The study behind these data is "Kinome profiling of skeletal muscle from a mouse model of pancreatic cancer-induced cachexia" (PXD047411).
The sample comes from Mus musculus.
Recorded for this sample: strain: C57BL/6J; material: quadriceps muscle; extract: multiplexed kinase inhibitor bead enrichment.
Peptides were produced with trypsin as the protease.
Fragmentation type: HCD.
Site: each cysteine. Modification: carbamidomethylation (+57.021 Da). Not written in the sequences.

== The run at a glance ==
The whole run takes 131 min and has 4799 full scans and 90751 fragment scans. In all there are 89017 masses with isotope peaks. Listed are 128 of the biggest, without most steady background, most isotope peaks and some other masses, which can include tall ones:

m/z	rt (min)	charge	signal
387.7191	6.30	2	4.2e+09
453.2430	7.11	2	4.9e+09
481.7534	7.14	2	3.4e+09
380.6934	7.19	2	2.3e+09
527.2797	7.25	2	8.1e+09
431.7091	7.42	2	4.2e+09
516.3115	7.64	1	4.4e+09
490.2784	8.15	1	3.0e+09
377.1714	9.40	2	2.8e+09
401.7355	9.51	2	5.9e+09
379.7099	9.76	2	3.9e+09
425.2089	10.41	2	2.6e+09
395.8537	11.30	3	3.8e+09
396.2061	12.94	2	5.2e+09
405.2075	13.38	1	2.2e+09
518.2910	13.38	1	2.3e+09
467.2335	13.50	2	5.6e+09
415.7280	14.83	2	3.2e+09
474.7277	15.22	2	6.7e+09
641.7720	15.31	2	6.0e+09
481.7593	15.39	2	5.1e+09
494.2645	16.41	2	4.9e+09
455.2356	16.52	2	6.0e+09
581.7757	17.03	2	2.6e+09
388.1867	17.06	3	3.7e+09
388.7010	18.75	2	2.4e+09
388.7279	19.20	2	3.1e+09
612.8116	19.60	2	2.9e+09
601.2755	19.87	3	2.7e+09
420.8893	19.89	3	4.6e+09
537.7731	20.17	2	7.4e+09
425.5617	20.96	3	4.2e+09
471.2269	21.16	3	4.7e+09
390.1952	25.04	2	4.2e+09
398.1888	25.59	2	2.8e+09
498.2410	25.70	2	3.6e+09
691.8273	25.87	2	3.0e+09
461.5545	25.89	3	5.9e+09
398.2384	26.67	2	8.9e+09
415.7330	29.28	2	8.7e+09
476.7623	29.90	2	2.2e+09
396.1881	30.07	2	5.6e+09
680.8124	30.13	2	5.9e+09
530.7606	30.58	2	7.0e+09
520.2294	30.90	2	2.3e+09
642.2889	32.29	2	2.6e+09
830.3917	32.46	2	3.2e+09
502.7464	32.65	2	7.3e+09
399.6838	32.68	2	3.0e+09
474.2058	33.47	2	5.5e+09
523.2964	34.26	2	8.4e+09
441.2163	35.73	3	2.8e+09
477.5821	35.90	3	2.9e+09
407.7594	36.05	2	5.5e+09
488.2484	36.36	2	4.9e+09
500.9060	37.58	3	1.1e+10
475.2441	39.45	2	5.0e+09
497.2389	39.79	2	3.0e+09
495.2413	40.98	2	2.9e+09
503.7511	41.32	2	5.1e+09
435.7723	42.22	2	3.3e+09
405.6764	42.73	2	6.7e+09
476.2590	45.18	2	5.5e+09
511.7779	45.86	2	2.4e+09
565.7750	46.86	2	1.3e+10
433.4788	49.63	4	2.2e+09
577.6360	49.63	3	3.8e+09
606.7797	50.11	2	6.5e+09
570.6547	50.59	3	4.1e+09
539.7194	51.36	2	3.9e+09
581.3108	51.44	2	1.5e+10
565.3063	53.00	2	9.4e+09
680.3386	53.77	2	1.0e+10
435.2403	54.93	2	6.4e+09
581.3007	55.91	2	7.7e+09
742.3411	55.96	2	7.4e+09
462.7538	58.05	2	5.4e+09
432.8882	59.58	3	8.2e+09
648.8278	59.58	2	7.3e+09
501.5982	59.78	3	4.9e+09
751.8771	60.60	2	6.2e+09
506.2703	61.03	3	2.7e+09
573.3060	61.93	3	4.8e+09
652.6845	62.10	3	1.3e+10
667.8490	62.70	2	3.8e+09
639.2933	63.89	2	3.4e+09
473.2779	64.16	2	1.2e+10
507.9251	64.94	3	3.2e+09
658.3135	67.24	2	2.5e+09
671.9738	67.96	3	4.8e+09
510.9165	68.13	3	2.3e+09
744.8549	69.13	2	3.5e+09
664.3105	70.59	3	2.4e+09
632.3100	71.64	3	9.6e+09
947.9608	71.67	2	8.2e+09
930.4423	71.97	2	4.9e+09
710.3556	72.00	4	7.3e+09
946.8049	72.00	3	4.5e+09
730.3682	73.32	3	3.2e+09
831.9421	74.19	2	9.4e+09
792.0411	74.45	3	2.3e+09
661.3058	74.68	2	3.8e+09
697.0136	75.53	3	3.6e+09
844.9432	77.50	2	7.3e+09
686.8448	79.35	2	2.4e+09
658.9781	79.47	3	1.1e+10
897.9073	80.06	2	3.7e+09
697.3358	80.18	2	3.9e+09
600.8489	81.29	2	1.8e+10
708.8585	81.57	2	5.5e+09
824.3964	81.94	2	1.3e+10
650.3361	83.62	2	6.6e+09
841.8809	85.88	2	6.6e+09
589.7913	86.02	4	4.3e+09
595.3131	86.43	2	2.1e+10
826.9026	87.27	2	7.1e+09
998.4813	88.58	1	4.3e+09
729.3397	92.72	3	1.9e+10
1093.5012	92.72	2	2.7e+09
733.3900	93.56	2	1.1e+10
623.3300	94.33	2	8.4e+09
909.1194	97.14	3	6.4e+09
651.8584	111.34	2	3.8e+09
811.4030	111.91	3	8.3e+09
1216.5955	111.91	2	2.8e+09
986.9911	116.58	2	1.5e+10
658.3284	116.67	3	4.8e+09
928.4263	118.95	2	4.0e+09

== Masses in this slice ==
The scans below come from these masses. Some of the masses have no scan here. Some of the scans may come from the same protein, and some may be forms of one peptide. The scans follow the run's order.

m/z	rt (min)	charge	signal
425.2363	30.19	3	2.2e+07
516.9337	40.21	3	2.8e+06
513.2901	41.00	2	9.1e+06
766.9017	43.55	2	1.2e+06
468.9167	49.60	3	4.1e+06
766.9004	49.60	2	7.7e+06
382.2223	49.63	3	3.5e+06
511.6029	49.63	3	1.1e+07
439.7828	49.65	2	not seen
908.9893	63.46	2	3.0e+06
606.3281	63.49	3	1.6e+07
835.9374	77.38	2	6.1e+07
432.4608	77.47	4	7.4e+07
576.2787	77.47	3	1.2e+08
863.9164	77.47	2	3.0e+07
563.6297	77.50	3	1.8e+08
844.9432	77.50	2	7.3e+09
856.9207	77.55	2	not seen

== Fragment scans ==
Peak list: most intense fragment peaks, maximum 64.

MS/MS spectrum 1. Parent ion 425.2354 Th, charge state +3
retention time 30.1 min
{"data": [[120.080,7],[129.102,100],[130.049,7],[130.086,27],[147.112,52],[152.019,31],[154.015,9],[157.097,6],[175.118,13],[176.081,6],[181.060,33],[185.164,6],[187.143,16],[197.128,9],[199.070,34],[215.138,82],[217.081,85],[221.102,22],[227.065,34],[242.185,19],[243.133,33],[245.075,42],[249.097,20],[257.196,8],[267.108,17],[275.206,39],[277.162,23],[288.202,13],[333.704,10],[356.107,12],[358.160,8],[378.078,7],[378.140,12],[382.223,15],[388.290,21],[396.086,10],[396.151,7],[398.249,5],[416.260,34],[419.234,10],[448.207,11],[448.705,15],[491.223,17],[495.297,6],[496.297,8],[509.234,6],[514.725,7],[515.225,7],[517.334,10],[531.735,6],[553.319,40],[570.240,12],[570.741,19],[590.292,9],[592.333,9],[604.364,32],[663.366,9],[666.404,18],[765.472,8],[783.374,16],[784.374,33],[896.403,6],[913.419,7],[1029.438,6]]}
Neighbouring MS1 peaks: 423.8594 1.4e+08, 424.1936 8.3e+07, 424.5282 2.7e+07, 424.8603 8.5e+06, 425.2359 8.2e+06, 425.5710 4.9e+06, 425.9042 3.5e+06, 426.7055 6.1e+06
Ranking:
#1 EHELVLHQLR (secure)
Protein: Myosin-4 (Myh4, Q5SX39) (or a close relative)
Peak annotations: y1 175.118, b2-H2O 249.097, b2 267.108, y4^2 277.162, y2 288.202, y5^2 333.704, b3-H2O 378.140, y9^3 382.223, b3 396.151, y3-H2O 398.249, y3 416.260, p-H2O^3 419.234, b4-H2O 491.223, y8-H2O^2 495.297, b4 509.234, y4 553.319, b5-H2O 590.292, y5 666.404, y6 765.472

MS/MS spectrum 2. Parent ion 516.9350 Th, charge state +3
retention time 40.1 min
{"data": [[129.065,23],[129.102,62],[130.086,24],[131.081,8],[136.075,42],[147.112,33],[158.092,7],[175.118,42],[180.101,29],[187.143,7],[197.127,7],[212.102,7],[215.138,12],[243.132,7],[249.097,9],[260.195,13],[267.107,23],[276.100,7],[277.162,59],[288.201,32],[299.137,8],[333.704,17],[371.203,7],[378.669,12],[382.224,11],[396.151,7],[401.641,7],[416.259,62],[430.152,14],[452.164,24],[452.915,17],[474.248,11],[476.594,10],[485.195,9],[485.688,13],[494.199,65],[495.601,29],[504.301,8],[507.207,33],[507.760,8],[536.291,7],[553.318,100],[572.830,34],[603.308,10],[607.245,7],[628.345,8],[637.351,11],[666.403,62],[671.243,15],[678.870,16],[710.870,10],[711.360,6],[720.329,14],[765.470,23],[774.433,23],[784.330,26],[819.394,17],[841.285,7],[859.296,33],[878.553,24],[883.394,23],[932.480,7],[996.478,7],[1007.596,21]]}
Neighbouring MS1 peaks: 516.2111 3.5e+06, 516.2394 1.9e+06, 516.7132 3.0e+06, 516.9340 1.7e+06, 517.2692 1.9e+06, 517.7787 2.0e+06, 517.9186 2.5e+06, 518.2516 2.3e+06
Relative to scan 1, the neutral mass is about 275.10 Da heavier. Recurring here: that scan's y1, y2, y3, y4, y4^2, y5, y5^2 and y6. Moved by the same mass: scan 1's b3 to 671.243 (b6 here), b4 to 784.330 (b7 here).
Ranking:
#1 GAM[Oxidation]EHELVLHQLR (secure)
Protein: Myosin-4 (Myh4, Q5SX39) (or a close relative)
Peak annotations: b2 129.065, y1-NH3 158.092, y1 175.118, b3-CH4SO 212.102, internal EL-CO 215.138, internal EL 243.132, internal EH-H2O 249.097, internal EH 267.107, b3 276.100, y4^2 277.162, y2 288.201, y5^2 333.704, internal EHE 396.151, y3 416.259, y11^3 474.248, p-CH4SO^3 495.601, y8^2 504.301, y4-NH3 536.291, y4 553.318, y9^2 572.830, b6-CH4SO 607.245, y10-H2O^2 628.345, y10^2 637.351, y5 666.403, b6 671.243, y11-CH4SO^2 678.870, y11^2 710.870, b7-CH4SO 720.329, y6 765.470, b7 784.330, b8-CH4SO 819.394, y7 878.553, b8 883.394, b9-CH4SO 932.480, b9 996.478, y8 1007.596

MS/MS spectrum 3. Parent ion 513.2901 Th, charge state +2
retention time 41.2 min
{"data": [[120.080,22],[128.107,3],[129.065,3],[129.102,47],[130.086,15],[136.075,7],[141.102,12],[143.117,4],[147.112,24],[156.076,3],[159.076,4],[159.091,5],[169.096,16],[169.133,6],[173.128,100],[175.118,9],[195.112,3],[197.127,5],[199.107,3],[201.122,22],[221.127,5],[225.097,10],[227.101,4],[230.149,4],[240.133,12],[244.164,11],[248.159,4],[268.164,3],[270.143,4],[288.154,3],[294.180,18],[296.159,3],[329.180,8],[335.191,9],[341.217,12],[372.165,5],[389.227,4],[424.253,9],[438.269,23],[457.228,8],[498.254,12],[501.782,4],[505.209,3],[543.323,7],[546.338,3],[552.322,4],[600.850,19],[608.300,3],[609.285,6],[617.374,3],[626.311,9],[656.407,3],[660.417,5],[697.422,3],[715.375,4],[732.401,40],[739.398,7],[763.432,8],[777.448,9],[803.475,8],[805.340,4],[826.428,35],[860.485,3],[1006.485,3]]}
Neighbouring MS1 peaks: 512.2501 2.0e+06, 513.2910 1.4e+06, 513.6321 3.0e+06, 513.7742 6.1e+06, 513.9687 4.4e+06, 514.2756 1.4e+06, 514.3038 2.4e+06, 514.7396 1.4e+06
Ranking:
#1 RILYADFK (probable)
Protein: Myosin-4 (Myh4, Q5SX39) (or a close relative)
Peak annotations: F immonium 120.080, y1-H2O 129.102, y1-NH3 130.086, Y immonium 136.075, y1 147.112, y2 294.180, b4 546.338, b5 617.374, b6-NH3 715.375, b6 732.401

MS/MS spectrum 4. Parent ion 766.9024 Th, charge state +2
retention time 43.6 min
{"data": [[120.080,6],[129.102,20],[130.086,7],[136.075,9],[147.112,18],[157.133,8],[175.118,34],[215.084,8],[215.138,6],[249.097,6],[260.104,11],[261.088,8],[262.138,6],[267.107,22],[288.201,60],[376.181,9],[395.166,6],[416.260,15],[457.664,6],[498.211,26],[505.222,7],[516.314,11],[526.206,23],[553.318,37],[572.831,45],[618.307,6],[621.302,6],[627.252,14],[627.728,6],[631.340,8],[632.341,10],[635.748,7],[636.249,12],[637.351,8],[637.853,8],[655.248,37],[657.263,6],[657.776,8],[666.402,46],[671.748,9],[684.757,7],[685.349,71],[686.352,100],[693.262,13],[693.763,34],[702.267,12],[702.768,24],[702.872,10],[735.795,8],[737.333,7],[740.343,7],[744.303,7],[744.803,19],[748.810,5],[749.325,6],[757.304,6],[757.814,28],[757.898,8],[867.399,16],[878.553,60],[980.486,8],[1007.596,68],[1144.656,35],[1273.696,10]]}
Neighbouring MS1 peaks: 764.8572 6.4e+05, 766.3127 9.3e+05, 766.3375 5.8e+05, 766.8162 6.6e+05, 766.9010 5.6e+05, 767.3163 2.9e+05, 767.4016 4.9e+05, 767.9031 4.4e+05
Relative to scan 2, this peptide measures about 15.99 Da lighter. The peaks in common include scan 2's y2, y3, y4, y5, y7, y8, y9^2 and y10^2. Moved by the same mass, divided by the ion's charge: scan 2's b3 to 260.104, b6 to 655.248, b8 to 867.399, b9 to 980.486, y11^2 to 702.872.
Ranking:
#1 GAMEHELVLHQLR (secure)
Protein: Myosin-4 (Myh4, Q5SX39) (or a close relative)
Peak annotations: y1 175.118, internal EH-H2O 249.097, b3 260.104, internal ME 261.088, internal EH 267.107, y2 288.201, y3 416.260, a5 498.211, b5 526.206, y4 553.318, y9^2 572.831, a6 627.252, y10^2 637.351, y10^2 M+1 637.853, b6 655.248, y5 666.402, y11^2 702.872, p-H2O^2 757.898, b8 867.399, y7 878.553, b9 980.486, y8 1007.596, y9 1144.656, y10 1273.696

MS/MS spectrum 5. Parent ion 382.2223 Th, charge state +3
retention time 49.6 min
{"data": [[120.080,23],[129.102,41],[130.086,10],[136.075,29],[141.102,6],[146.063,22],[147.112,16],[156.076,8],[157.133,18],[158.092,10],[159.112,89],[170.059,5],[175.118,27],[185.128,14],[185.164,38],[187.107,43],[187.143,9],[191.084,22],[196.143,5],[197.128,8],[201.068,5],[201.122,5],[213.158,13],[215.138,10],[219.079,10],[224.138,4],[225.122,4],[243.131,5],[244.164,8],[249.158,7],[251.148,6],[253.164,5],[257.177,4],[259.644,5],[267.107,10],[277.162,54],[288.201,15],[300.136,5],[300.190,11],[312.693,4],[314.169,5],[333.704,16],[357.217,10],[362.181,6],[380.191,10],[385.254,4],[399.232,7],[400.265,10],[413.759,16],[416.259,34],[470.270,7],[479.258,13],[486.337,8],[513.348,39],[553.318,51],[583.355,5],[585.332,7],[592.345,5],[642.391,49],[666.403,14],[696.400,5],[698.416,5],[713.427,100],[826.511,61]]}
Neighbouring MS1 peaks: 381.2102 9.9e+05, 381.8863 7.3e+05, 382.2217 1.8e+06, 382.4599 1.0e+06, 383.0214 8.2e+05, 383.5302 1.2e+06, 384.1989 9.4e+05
Against scan 1, this peptide measures about 129.04 Da lighter. The peaks in common include that scan's y1, y2, y3, y4, y4^2, y5 and y5^2. Shifted by that mass: that scan's b3 to 267.107 (b2 here), b4 to 380.191 (b3 here).
Ranking:
#1 HELVLHQLR (secure)
Protein: Myosin-4 (Myh4, Q5SX39) (or a close relative)
Peak annotations: y1-NH3 158.092, y1 175.118, b2 267.107, y4^2 277.162, y2 288.201, y5^2 333.704, b3-H2O 362.181, b3 380.191, y3-NH3 399.232, y3 416.259, b4 479.258, y4 553.318, b5 592.345, y5 666.403

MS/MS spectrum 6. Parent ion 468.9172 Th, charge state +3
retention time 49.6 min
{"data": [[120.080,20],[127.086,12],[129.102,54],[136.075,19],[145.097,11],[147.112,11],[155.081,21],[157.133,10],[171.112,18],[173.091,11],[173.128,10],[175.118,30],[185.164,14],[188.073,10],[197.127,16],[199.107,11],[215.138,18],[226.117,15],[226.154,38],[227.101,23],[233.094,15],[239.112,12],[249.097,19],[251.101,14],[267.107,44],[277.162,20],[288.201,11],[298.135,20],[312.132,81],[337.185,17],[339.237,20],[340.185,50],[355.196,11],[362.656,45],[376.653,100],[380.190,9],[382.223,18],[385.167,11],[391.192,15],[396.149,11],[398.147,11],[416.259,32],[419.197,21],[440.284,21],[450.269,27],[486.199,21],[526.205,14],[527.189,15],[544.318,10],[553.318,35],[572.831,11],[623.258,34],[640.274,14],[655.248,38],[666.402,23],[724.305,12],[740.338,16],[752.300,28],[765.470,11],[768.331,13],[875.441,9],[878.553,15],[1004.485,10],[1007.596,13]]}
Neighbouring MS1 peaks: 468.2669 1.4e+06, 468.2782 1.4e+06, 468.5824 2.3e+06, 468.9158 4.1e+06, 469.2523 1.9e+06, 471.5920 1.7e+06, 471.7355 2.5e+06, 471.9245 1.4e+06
Against scan 4, the neutral mass is about 128.06 Da lighter. Shared peaks include scan 4's y1, y2, y3, y4, y5, y7, y8 and y9^2. Shifted by that mass: that scan's b5 to 398.147 (b3 here), b6 to 527.189 (b4 here).
Ranking:
#1 MEHELVLHQLR (secure)
Protein: Myosin-4 (Myh4, Q5SX39) (or a close relative)
Peak annotations: y1 175.118, a2 233.094, y4^2 277.162, y2 288.201, y9^3 382.223, b3 398.147, y3 416.259, b4 527.189, y4 553.318, y9^2 572.831, b5 640.274, y5 666.402, y6 765.470, y7 878.553, y8 1007.596

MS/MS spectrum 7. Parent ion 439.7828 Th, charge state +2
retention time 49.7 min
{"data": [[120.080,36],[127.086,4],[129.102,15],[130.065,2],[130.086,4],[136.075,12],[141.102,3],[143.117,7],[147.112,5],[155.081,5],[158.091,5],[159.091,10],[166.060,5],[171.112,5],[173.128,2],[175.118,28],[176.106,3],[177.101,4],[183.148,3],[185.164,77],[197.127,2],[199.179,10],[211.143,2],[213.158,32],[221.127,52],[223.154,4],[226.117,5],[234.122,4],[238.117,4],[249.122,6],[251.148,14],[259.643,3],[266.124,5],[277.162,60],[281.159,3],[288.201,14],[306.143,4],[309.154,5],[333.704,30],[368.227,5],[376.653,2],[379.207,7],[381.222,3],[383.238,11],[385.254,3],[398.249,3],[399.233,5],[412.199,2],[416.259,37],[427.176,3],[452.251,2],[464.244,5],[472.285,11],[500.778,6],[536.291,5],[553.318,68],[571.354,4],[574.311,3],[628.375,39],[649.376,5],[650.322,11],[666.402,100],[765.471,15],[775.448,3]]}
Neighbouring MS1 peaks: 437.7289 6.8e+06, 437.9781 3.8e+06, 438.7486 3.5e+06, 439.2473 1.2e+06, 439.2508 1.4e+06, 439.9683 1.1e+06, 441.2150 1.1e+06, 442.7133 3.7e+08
Relative to scan 5, this peptide measures about 266.09 Da lighter. The peaks in common include that scan's y1, y2, y3, y4, y4^2, y5 and y5^2. Moved by the same mass: that scan's b4 to 213.158 (b2 here).
Ranking:
#1 LVLHQLR (secure)
Protein: Myosin-4 (Myh4, Q5SX39) (or a close relative)
Peak annotations: y1-NH3 158.091, y1 175.118, a2 185.164, b2 213.158, internal LH-CO 223.154, internal LH 251.148, internal HQ 266.124, y4^2 277.162, y2 288.201, y5^2 333.704, internal LHQ 379.207, y6^2 383.238, y3-H2O 398.249, y3-NH3 399.233, y3 416.259, y4-NH3 536.291, y4 553.318, y5-NH3 649.376, y5 666.402, y6 765.471

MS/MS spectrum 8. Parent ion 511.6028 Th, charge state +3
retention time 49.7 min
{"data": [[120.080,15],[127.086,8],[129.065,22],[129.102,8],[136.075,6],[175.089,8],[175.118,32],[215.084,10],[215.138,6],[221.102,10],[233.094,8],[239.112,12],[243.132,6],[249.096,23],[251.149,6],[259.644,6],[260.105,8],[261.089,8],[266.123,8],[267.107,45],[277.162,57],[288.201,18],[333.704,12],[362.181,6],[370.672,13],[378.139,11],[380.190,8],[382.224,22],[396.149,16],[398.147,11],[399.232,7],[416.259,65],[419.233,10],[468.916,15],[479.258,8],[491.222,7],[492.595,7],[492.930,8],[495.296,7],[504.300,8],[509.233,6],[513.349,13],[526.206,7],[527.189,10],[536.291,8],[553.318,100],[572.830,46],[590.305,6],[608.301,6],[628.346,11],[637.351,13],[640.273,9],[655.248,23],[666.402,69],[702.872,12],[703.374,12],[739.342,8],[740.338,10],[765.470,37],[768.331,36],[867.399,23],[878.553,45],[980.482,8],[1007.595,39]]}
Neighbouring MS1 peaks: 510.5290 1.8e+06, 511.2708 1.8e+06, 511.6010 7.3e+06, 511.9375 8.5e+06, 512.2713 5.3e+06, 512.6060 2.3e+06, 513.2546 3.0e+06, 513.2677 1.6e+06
Same neutral mass as scan 4, in a different charge state, but 6 min later. The peaks in common include that scan's y3, y4, y5, y7, y8, y9^2, y10^2 and y11^2.
Ranking:
#1 GAMEHELVLHQLR (secure)
Protein: Myosin-4 (Myh4, Q5SX39) (or a close relative)
Peak annotations: b2 129.065, y1 175.118, internal EL-CO 215.138, internal ME-CO 233.094, internal EH-CO 239.112, internal EL 243.132, internal EH-H2O 249.096, internal LH 251.149, b3 260.105, internal ME 261.089, internal HQ 266.123, internal EH 267.107, y4^2 277.162, y2 288.201, y5^2 333.704, internal HEL-H2O 362.181, internal EHE-H2O 378.139, internal HEL 380.190, internal EHE 396.149, internal MEH 398.147, y3-NH3 399.232, y3 416.259, y11^3 468.916, internal HELV 479.258, y12^3 492.595, y12^3 M+1 492.930, y8-H2O^2 495.296, y8^2 504.300, internal EHEL 509.233, b5 526.206, internal MEHE 527.189, y4-NH3 536.291, y4 553.318, y9^2 572.830, y10-H2O^2 628.346, y10^2 637.351, b6 655.248, y5 666.402, y11^2 702.872, y11^2 M+1 703.374, a7 740.338, y6 765.470, b7 768.331, b8 867.399, y7 878.553, b9 980.482, y8 1007.595

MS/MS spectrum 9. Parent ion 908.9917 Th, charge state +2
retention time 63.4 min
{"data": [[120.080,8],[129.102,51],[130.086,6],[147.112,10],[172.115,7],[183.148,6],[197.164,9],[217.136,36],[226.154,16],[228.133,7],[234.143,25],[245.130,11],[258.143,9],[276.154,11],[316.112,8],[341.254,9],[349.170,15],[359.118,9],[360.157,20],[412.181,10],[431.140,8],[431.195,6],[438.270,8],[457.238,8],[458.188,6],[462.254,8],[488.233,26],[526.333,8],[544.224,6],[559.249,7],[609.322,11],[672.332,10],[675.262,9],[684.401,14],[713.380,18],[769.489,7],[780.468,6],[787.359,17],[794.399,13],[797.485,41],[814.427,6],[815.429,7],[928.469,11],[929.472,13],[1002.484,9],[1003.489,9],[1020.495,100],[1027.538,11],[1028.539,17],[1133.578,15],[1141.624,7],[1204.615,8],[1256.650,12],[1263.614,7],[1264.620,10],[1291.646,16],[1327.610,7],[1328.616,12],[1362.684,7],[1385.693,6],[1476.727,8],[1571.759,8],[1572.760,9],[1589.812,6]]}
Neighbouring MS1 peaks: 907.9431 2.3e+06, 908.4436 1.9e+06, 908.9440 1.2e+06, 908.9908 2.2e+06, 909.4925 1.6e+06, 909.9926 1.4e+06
Ranking:
#1 KVLNASAIPEGQFIDSK (secure)
Protein: Myosin-4 (Myh4, Q5SX39) (or a close relative)
Peak annotations: F immonium 120.080, y1-H2O 129.102, y1-NH3 130.086, y1 147.112, internal LN 228.133, y2 234.143, b3 341.254, y3 349.170, internal PEGQ 412.181, b4-NH3 438.270, y4 462.254, b5 526.333, internal PEGQF 559.249, y5 609.322, internal PEGQFI 672.332, b7 684.401, a8 769.489, y7 794.399, b8 797.485, y9-H2O 1002.484, y9-H2O M+1 1003.489, y9 1020.495, y10 1133.578, y11 1204.615, y12 1291.646, y13 1362.684, y14 1476.727, y15 1589.812

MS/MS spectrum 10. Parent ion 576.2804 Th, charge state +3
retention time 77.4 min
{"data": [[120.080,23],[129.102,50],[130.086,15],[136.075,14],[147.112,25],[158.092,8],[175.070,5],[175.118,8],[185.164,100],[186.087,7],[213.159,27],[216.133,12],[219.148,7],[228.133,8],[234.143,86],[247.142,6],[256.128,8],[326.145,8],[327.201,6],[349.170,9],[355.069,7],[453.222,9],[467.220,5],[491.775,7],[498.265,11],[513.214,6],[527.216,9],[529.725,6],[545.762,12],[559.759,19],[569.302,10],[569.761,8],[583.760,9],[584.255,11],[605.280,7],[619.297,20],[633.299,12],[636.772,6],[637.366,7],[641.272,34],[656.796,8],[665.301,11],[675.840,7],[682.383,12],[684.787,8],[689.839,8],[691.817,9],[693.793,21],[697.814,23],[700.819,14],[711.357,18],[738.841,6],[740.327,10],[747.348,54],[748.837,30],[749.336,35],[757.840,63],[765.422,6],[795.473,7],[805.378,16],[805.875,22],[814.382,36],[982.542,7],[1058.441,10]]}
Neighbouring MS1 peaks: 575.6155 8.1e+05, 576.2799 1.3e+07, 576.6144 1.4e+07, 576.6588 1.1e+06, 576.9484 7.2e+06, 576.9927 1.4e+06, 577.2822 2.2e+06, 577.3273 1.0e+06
Against scan 9, the neutral mass is about 90.15 Da lighter. The peaks in common include scan 9's y1, y2 and y3.
Ranking:
#1 VLNASAIPEGQFIDSK and a calcium ion in place of two protons (+37.947 Da), position not fixed by the fragments (probable)
Protein: Myosin-4 (Myh4, Q5SX39) (or a close relative)
Peak annotations: F immonium 120.080, y1-H2O 129.102, y1-NH3 130.086, y1 147.112, internal NA-CO 158.092, a2 185.164, internal NA 186.087, b2 213.159, y2-H2O 216.133, internal LN 228.133, y2 234.143, b3 327.201, y3 349.170, y9^2 529.725, y12^2 665.301, y13-H2O^2 691.817, y13^2 700.819, y14-H2O^2 748.837, y14-H2O^2 M+1 749.336, y14^2 757.840, y15-H2O^2 805.378, y15-NH3^2 805.875, y15^2 814.382, y9 1058.441

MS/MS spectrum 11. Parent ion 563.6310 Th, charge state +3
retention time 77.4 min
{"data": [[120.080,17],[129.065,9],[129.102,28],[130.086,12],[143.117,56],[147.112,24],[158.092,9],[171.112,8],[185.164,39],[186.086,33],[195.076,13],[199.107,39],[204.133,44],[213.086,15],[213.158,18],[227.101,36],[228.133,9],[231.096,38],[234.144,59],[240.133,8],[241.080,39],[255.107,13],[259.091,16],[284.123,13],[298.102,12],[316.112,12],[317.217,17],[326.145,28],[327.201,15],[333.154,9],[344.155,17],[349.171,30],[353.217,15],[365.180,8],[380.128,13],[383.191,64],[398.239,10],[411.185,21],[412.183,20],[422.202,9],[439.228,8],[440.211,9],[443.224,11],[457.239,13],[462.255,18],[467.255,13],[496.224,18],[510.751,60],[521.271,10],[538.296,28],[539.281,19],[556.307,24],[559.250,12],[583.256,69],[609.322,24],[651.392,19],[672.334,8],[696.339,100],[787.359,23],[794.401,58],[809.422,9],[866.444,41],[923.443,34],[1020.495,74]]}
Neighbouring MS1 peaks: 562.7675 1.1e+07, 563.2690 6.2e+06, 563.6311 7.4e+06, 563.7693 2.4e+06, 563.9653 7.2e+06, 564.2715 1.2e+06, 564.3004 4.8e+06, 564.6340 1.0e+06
Compared with scan 10, this peptide measures about 37.95 Da lighter. The peaks in common include that scan's b2, b3, y1, y2 and y3. Shifted by that mass, divided by the ion's charge: scan 10's y9 to 1020.495, y9^2 to 510.751.
Ranking:
#1 VLNASAIPEGQFIDSK (secure)
Protein: Myosin-4 (Myh4, Q5SX39) (or a close relative)
Peak annotations: F immonium 120.080, y1-H2O 129.102, y1-NH3 130.086, y1 147.112, a2 185.164, b2 213.158, y2 234.144, internal PEG 284.123, b3 327.201, internal GQF 333.154, internal NASA 344.155, y3 349.171, b4 398.239, internal PEGQ 412.183, y4 462.255, b5-H2O 467.255, y9^2 510.751, b6-H2O 538.296, b6-NH3 539.281, b6 556.307, internal PEGQF 559.250, y5 609.322, internal PEGQFI 672.334, y7 794.401, y8 923.443, y9 1020.495

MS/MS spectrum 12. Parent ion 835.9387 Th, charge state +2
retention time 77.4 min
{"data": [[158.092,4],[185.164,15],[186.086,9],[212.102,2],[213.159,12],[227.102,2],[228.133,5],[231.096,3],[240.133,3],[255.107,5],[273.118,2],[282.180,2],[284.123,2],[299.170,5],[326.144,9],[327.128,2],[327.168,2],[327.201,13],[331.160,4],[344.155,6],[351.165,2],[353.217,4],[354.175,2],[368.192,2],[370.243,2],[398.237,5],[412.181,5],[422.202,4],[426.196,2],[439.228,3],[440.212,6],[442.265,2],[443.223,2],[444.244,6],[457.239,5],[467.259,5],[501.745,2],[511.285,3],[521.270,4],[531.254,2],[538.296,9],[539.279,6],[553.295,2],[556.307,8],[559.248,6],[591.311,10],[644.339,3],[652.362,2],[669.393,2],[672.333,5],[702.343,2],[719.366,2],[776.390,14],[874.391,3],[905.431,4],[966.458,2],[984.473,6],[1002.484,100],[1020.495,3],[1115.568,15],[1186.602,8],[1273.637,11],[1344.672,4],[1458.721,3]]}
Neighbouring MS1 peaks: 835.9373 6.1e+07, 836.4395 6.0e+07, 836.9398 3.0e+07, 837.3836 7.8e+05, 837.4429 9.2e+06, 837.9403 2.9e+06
Against scan 11, this peptide measures about 18.01 Da lighter. The peaks in common include scan 11's b2, b3, b4 and b6. Moved by the same mass: that scan's y3 to 331.160, y4 to 444.244, y5 to 591.311, y7 to 776.390, y8 to 905.431.
Ranking:
#1 VLNASAIPEGQFID[Dehydrated]SK (uncertain)
#2 VLNASAIPEGQFIDS[Dehydrated]K (outside chance)
Protein: Myosin-4 (Myh4, Q5SX39) (or a close relative)
Peak annotations (first sequence): internal NA-CO 158.092, a2 185.164, internal NA 186.086, b2 213.159, internal PE 227.102, internal LN 228.133, internal NAS-H2O 255.107, internal NAS 273.118, internal AIP 282.180, internal PEG 284.123, internal LNA 299.170, b3 327.201, y3 331.160, internal NASA 344.155, a4 370.243, b4 398.237, internal PEGQ 412.181, y4 444.244, b5-H2O 467.259, y9^2 501.745, b6-H2O 538.296, b6-NH3 539.279, b6 556.307, internal PEGQF 559.248, y5 591.311, b7-NH3 652.362, b7 669.393, internal PEGQFI 672.333, y6-NH3 702.343, y6 719.366, y7 776.390, y8 905.431, y9-H2O 984.473, y9 1002.484, y10 1115.568, y11 1186.602, y12 1273.637, y13 1344.672, y14 1458.721

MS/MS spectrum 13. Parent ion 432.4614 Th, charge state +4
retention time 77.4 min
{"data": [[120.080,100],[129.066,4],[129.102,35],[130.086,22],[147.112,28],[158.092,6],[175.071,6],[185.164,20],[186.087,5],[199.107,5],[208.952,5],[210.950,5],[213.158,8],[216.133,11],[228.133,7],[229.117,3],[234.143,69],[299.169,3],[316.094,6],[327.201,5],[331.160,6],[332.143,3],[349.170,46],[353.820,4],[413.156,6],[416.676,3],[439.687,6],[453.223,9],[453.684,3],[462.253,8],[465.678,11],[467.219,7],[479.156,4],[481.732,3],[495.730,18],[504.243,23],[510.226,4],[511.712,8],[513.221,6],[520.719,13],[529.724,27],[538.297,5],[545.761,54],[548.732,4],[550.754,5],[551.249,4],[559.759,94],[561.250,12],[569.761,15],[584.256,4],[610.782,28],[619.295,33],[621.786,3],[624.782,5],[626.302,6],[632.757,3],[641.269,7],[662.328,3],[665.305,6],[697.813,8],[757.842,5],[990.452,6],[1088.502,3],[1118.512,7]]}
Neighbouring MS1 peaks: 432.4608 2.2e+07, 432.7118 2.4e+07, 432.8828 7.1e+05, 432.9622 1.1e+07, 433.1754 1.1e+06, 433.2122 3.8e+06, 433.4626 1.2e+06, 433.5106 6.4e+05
Same neutral mass as scan 10, in a different charge state and at about the same time. Shared peaks include that scan's b2, b3, y1, y2, y3, y9^2, y12^2 and y14^2.
Ranking:
#1 VLNASAIPEGQFIDSK with a calcium ion in place of two protons (+37.947 Da) (unlocalised) (probable)
Protein: Myosin-4 (Myh4, Q5SX39) (or a close relative)
Peak annotations: F immonium 120.080, y1-H2O 129.102, y1-NH3 130.086, y1 147.112, internal NA-CO 158.092, a2 185.164, internal NA 186.087, b2 213.158, y2-H2O 216.133, internal LN 228.133, internal ID 229.117, y2 234.143, internal LNA 299.169, b3 327.201, y3-H2O 331.160, y3-NH3 332.143, y3 349.170, y4 462.253, internal QFID 504.243, y9-H2O^2 520.719, y9^2 529.724, b6-H2O 538.297, y11^2 621.786, y12^2 665.305, y14^2 757.842, b10 990.452, b11 1118.512

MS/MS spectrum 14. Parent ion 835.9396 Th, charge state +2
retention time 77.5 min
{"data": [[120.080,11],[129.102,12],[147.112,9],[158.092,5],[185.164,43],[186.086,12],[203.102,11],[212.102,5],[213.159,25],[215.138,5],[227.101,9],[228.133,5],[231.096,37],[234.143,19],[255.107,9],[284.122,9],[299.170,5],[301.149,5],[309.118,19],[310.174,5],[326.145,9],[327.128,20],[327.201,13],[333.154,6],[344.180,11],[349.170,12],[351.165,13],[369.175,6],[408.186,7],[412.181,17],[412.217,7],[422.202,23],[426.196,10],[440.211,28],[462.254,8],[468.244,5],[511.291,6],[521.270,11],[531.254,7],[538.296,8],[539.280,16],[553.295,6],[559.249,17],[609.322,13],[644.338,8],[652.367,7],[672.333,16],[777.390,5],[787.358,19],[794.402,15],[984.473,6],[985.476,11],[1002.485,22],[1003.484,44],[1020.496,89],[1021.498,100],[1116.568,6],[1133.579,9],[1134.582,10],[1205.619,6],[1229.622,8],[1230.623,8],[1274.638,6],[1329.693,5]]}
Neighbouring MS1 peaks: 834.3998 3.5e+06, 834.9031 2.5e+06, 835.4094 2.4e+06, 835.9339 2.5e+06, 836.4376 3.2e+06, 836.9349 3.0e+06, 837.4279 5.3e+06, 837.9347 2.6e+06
Compared with scan 11, this peptide measures about 18.01 Da lighter. The peaks in common include scan 11's b3, y1, y2, y3, y4, y5, y7 and y9. Moved by the same mass: scan 11's b6 to 538.296.
Ranking:
#1 VLNAS[Dehydrated]AIPEGQFIDSK (favoured)
Protein: Myosin-4 (Myh4, Q5SX39) (or a close relative), if the peptide is right
Peak annotations: F immonium 120.080, y1-H2O 129.102, y1 147.112, a2 185.164, internal AS[Dehydrated]A 212.102, b2 213.159, y2 234.143, internal NAS[Dehydrated] 255.107, internal PEG 284.122, internal LNA 299.170, b3-NH3 310.174, internal NAS[Dehydrated]A 326.145, b3 327.201, internal GQF 333.154, y3 349.170, internal PEGQ 412.181, y4 462.254, b6-NH3 521.270, b6 538.296, internal PEGQF 559.249, y5 609.322, internal PEGQFI 672.333, y7 794.402, y9-H2O 1002.485, y9 1020.496, y9 M+1 1021.498, y10 1133.579, y10 M+1 1134.582

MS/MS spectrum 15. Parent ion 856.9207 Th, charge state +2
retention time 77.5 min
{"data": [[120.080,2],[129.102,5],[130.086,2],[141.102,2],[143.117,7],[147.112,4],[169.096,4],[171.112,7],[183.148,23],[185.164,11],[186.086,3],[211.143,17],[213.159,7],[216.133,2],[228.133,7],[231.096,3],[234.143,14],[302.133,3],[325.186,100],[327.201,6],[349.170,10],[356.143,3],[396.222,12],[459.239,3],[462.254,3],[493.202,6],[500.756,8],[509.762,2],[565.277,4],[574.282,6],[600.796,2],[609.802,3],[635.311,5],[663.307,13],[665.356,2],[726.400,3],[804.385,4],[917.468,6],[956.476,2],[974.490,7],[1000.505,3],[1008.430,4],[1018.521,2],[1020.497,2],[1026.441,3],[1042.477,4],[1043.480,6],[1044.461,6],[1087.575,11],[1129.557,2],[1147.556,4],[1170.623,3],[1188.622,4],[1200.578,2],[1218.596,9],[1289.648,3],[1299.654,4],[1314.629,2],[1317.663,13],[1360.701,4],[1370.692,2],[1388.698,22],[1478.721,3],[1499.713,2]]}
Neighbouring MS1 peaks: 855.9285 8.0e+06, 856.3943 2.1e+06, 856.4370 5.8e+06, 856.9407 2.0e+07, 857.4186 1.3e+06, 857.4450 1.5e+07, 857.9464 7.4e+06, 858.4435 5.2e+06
Ranking:
#1 VLNASAIPEGQFIDSK, carrying an aluminium ion in place of three protons (+23.958 Da) at an undetermined site (uncertain)
Protein: Myosin-4 (Myh4, Q5SX39) (or a close relative), if the peptide is right
Peak annotations: F immonium 120.080, y1-H2O 129.102, y1-NH3 130.086, y1 147.112, a2 185.164, b2 213.159, y2-H2O 216.133, y2 234.143, b3 327.201, y3 349.170, y4 462.254, y9-H2O 1026.441, y9 1044.461

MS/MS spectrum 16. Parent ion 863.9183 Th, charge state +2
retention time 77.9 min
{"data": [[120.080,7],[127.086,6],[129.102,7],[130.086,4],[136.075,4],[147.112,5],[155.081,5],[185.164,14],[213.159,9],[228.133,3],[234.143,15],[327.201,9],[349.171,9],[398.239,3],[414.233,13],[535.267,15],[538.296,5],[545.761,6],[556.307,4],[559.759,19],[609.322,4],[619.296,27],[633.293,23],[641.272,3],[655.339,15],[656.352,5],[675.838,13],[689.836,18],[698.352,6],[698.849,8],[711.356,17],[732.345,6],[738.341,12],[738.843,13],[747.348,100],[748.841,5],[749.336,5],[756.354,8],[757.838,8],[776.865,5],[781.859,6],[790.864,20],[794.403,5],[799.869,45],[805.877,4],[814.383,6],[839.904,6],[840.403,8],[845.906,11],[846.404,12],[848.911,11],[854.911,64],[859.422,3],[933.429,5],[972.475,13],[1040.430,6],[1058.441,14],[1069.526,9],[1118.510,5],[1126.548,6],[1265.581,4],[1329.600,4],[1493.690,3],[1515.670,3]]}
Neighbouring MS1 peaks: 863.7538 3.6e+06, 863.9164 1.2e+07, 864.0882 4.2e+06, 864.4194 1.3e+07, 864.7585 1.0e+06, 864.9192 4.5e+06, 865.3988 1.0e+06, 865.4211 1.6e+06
The same neutral mass as scan 10, at another charge. Shared peaks include scan 10's b2, b3, y1, y2, y3, y9, y14^2 and y15^2.
Ranking:
#1 VLNASAIPEGQFIDSK with a calcium ion in place of two protons (+37.947 Da); the site is not settled (probable)
Protein: Myosin-4 (Myh4, Q5SX39) (or a close relative)
Peak annotations: F immonium 120.080, y1-H2O 129.102, y1-NH3 130.086, y1 147.112, a2 185.164, b2 213.159, y2 234.143, b3 327.201, y3 349.171, b4 398.239, b6-H2O 538.296, b6 556.307, y5 609.322, y14-H2O^2 748.841, y14-H2O^2 M+1 749.336, y14^2 757.838, y7 794.403, y15-NH3^2 805.877, y15^2 814.383, p-H2O^2 854.911, b9 933.429, y9-H2O 1040.430, y9 1058.441, b11 1118.510, b12 1265.581, y12 1329.600, b14 1493.690

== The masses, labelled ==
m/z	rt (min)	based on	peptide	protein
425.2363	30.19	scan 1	EHELVLHQLR	Myh4 (or a close relative)
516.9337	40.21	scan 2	GAM[Oxidation]EHELVLHQLR	Myh4 (or a close relative)
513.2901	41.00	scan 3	RILYADFK	Myh4 (or a close relative)
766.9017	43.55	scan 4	GAMEHELVLHQLR	Myh4 (or a close relative)
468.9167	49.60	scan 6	MEHELVLHQLR	Myh4 (or a close relative)
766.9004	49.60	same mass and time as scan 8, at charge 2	GAMEHELVLHQLR	Myh4 (or a close relative)
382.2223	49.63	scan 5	HELVLHQLR	Myh4 (or a close relative)
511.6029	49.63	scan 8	GAMEHELVLHQLR	Myh4 (or a close relative)
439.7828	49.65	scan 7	LVLHQLR	Myh4 (or a close relative)
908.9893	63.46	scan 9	KVLNASAIPEGQFIDSK	Myh4 (or a close relative)
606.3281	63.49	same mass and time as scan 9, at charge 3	KVLNASAIPEGQFIDSK	Myh4 (or a close relative)
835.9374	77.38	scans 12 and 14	VLNAS[Dehydrated]AIPEGQFIDSK (uncertain)	Myh4 (or a close relative), if the peptide is right
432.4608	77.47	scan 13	VLNASAIPEGQFIDSK, carrying a calcium ion in place of two protons (+37.947 Da) at an undetermined site	Myh4 (or a close relative)
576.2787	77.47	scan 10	VLNASAIPEGQFIDSK with a calcium ion in place of two protons (+37.947 Da); the site is not settled	Myh4 (or a close relative)
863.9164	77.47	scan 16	VLNASAIPEGQFIDSK plus a calcium ion in place of two protons (+37.947 Da), site not determined	Myh4 (or a close relative)
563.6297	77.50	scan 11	VLNASAIPEGQFIDSK	Myh4 (or a close relative)
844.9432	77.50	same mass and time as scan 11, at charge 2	VLNASAIPEGQFIDSK	Myh4 (or a close relative)
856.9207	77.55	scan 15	VLNASAIPEGQFIDSK with an aluminium ion in place of three protons (+23.958 Da) (unlocalised) (only a guess)	Myh4 (or a close relative), if the peptide is right

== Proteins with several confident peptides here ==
- Scans 1, 2, 3, 4, 5, 6, 7, 8, 9, 10, 11, 12, 13 and 16: 8 peptides of Myosin-4 (Myh4, Q5SX39). These scans cover residues 686-698, 716-723 and 727-743 of its 1939 residues. Each could also come from a close relative. Scans 14 and 15 may belong here too.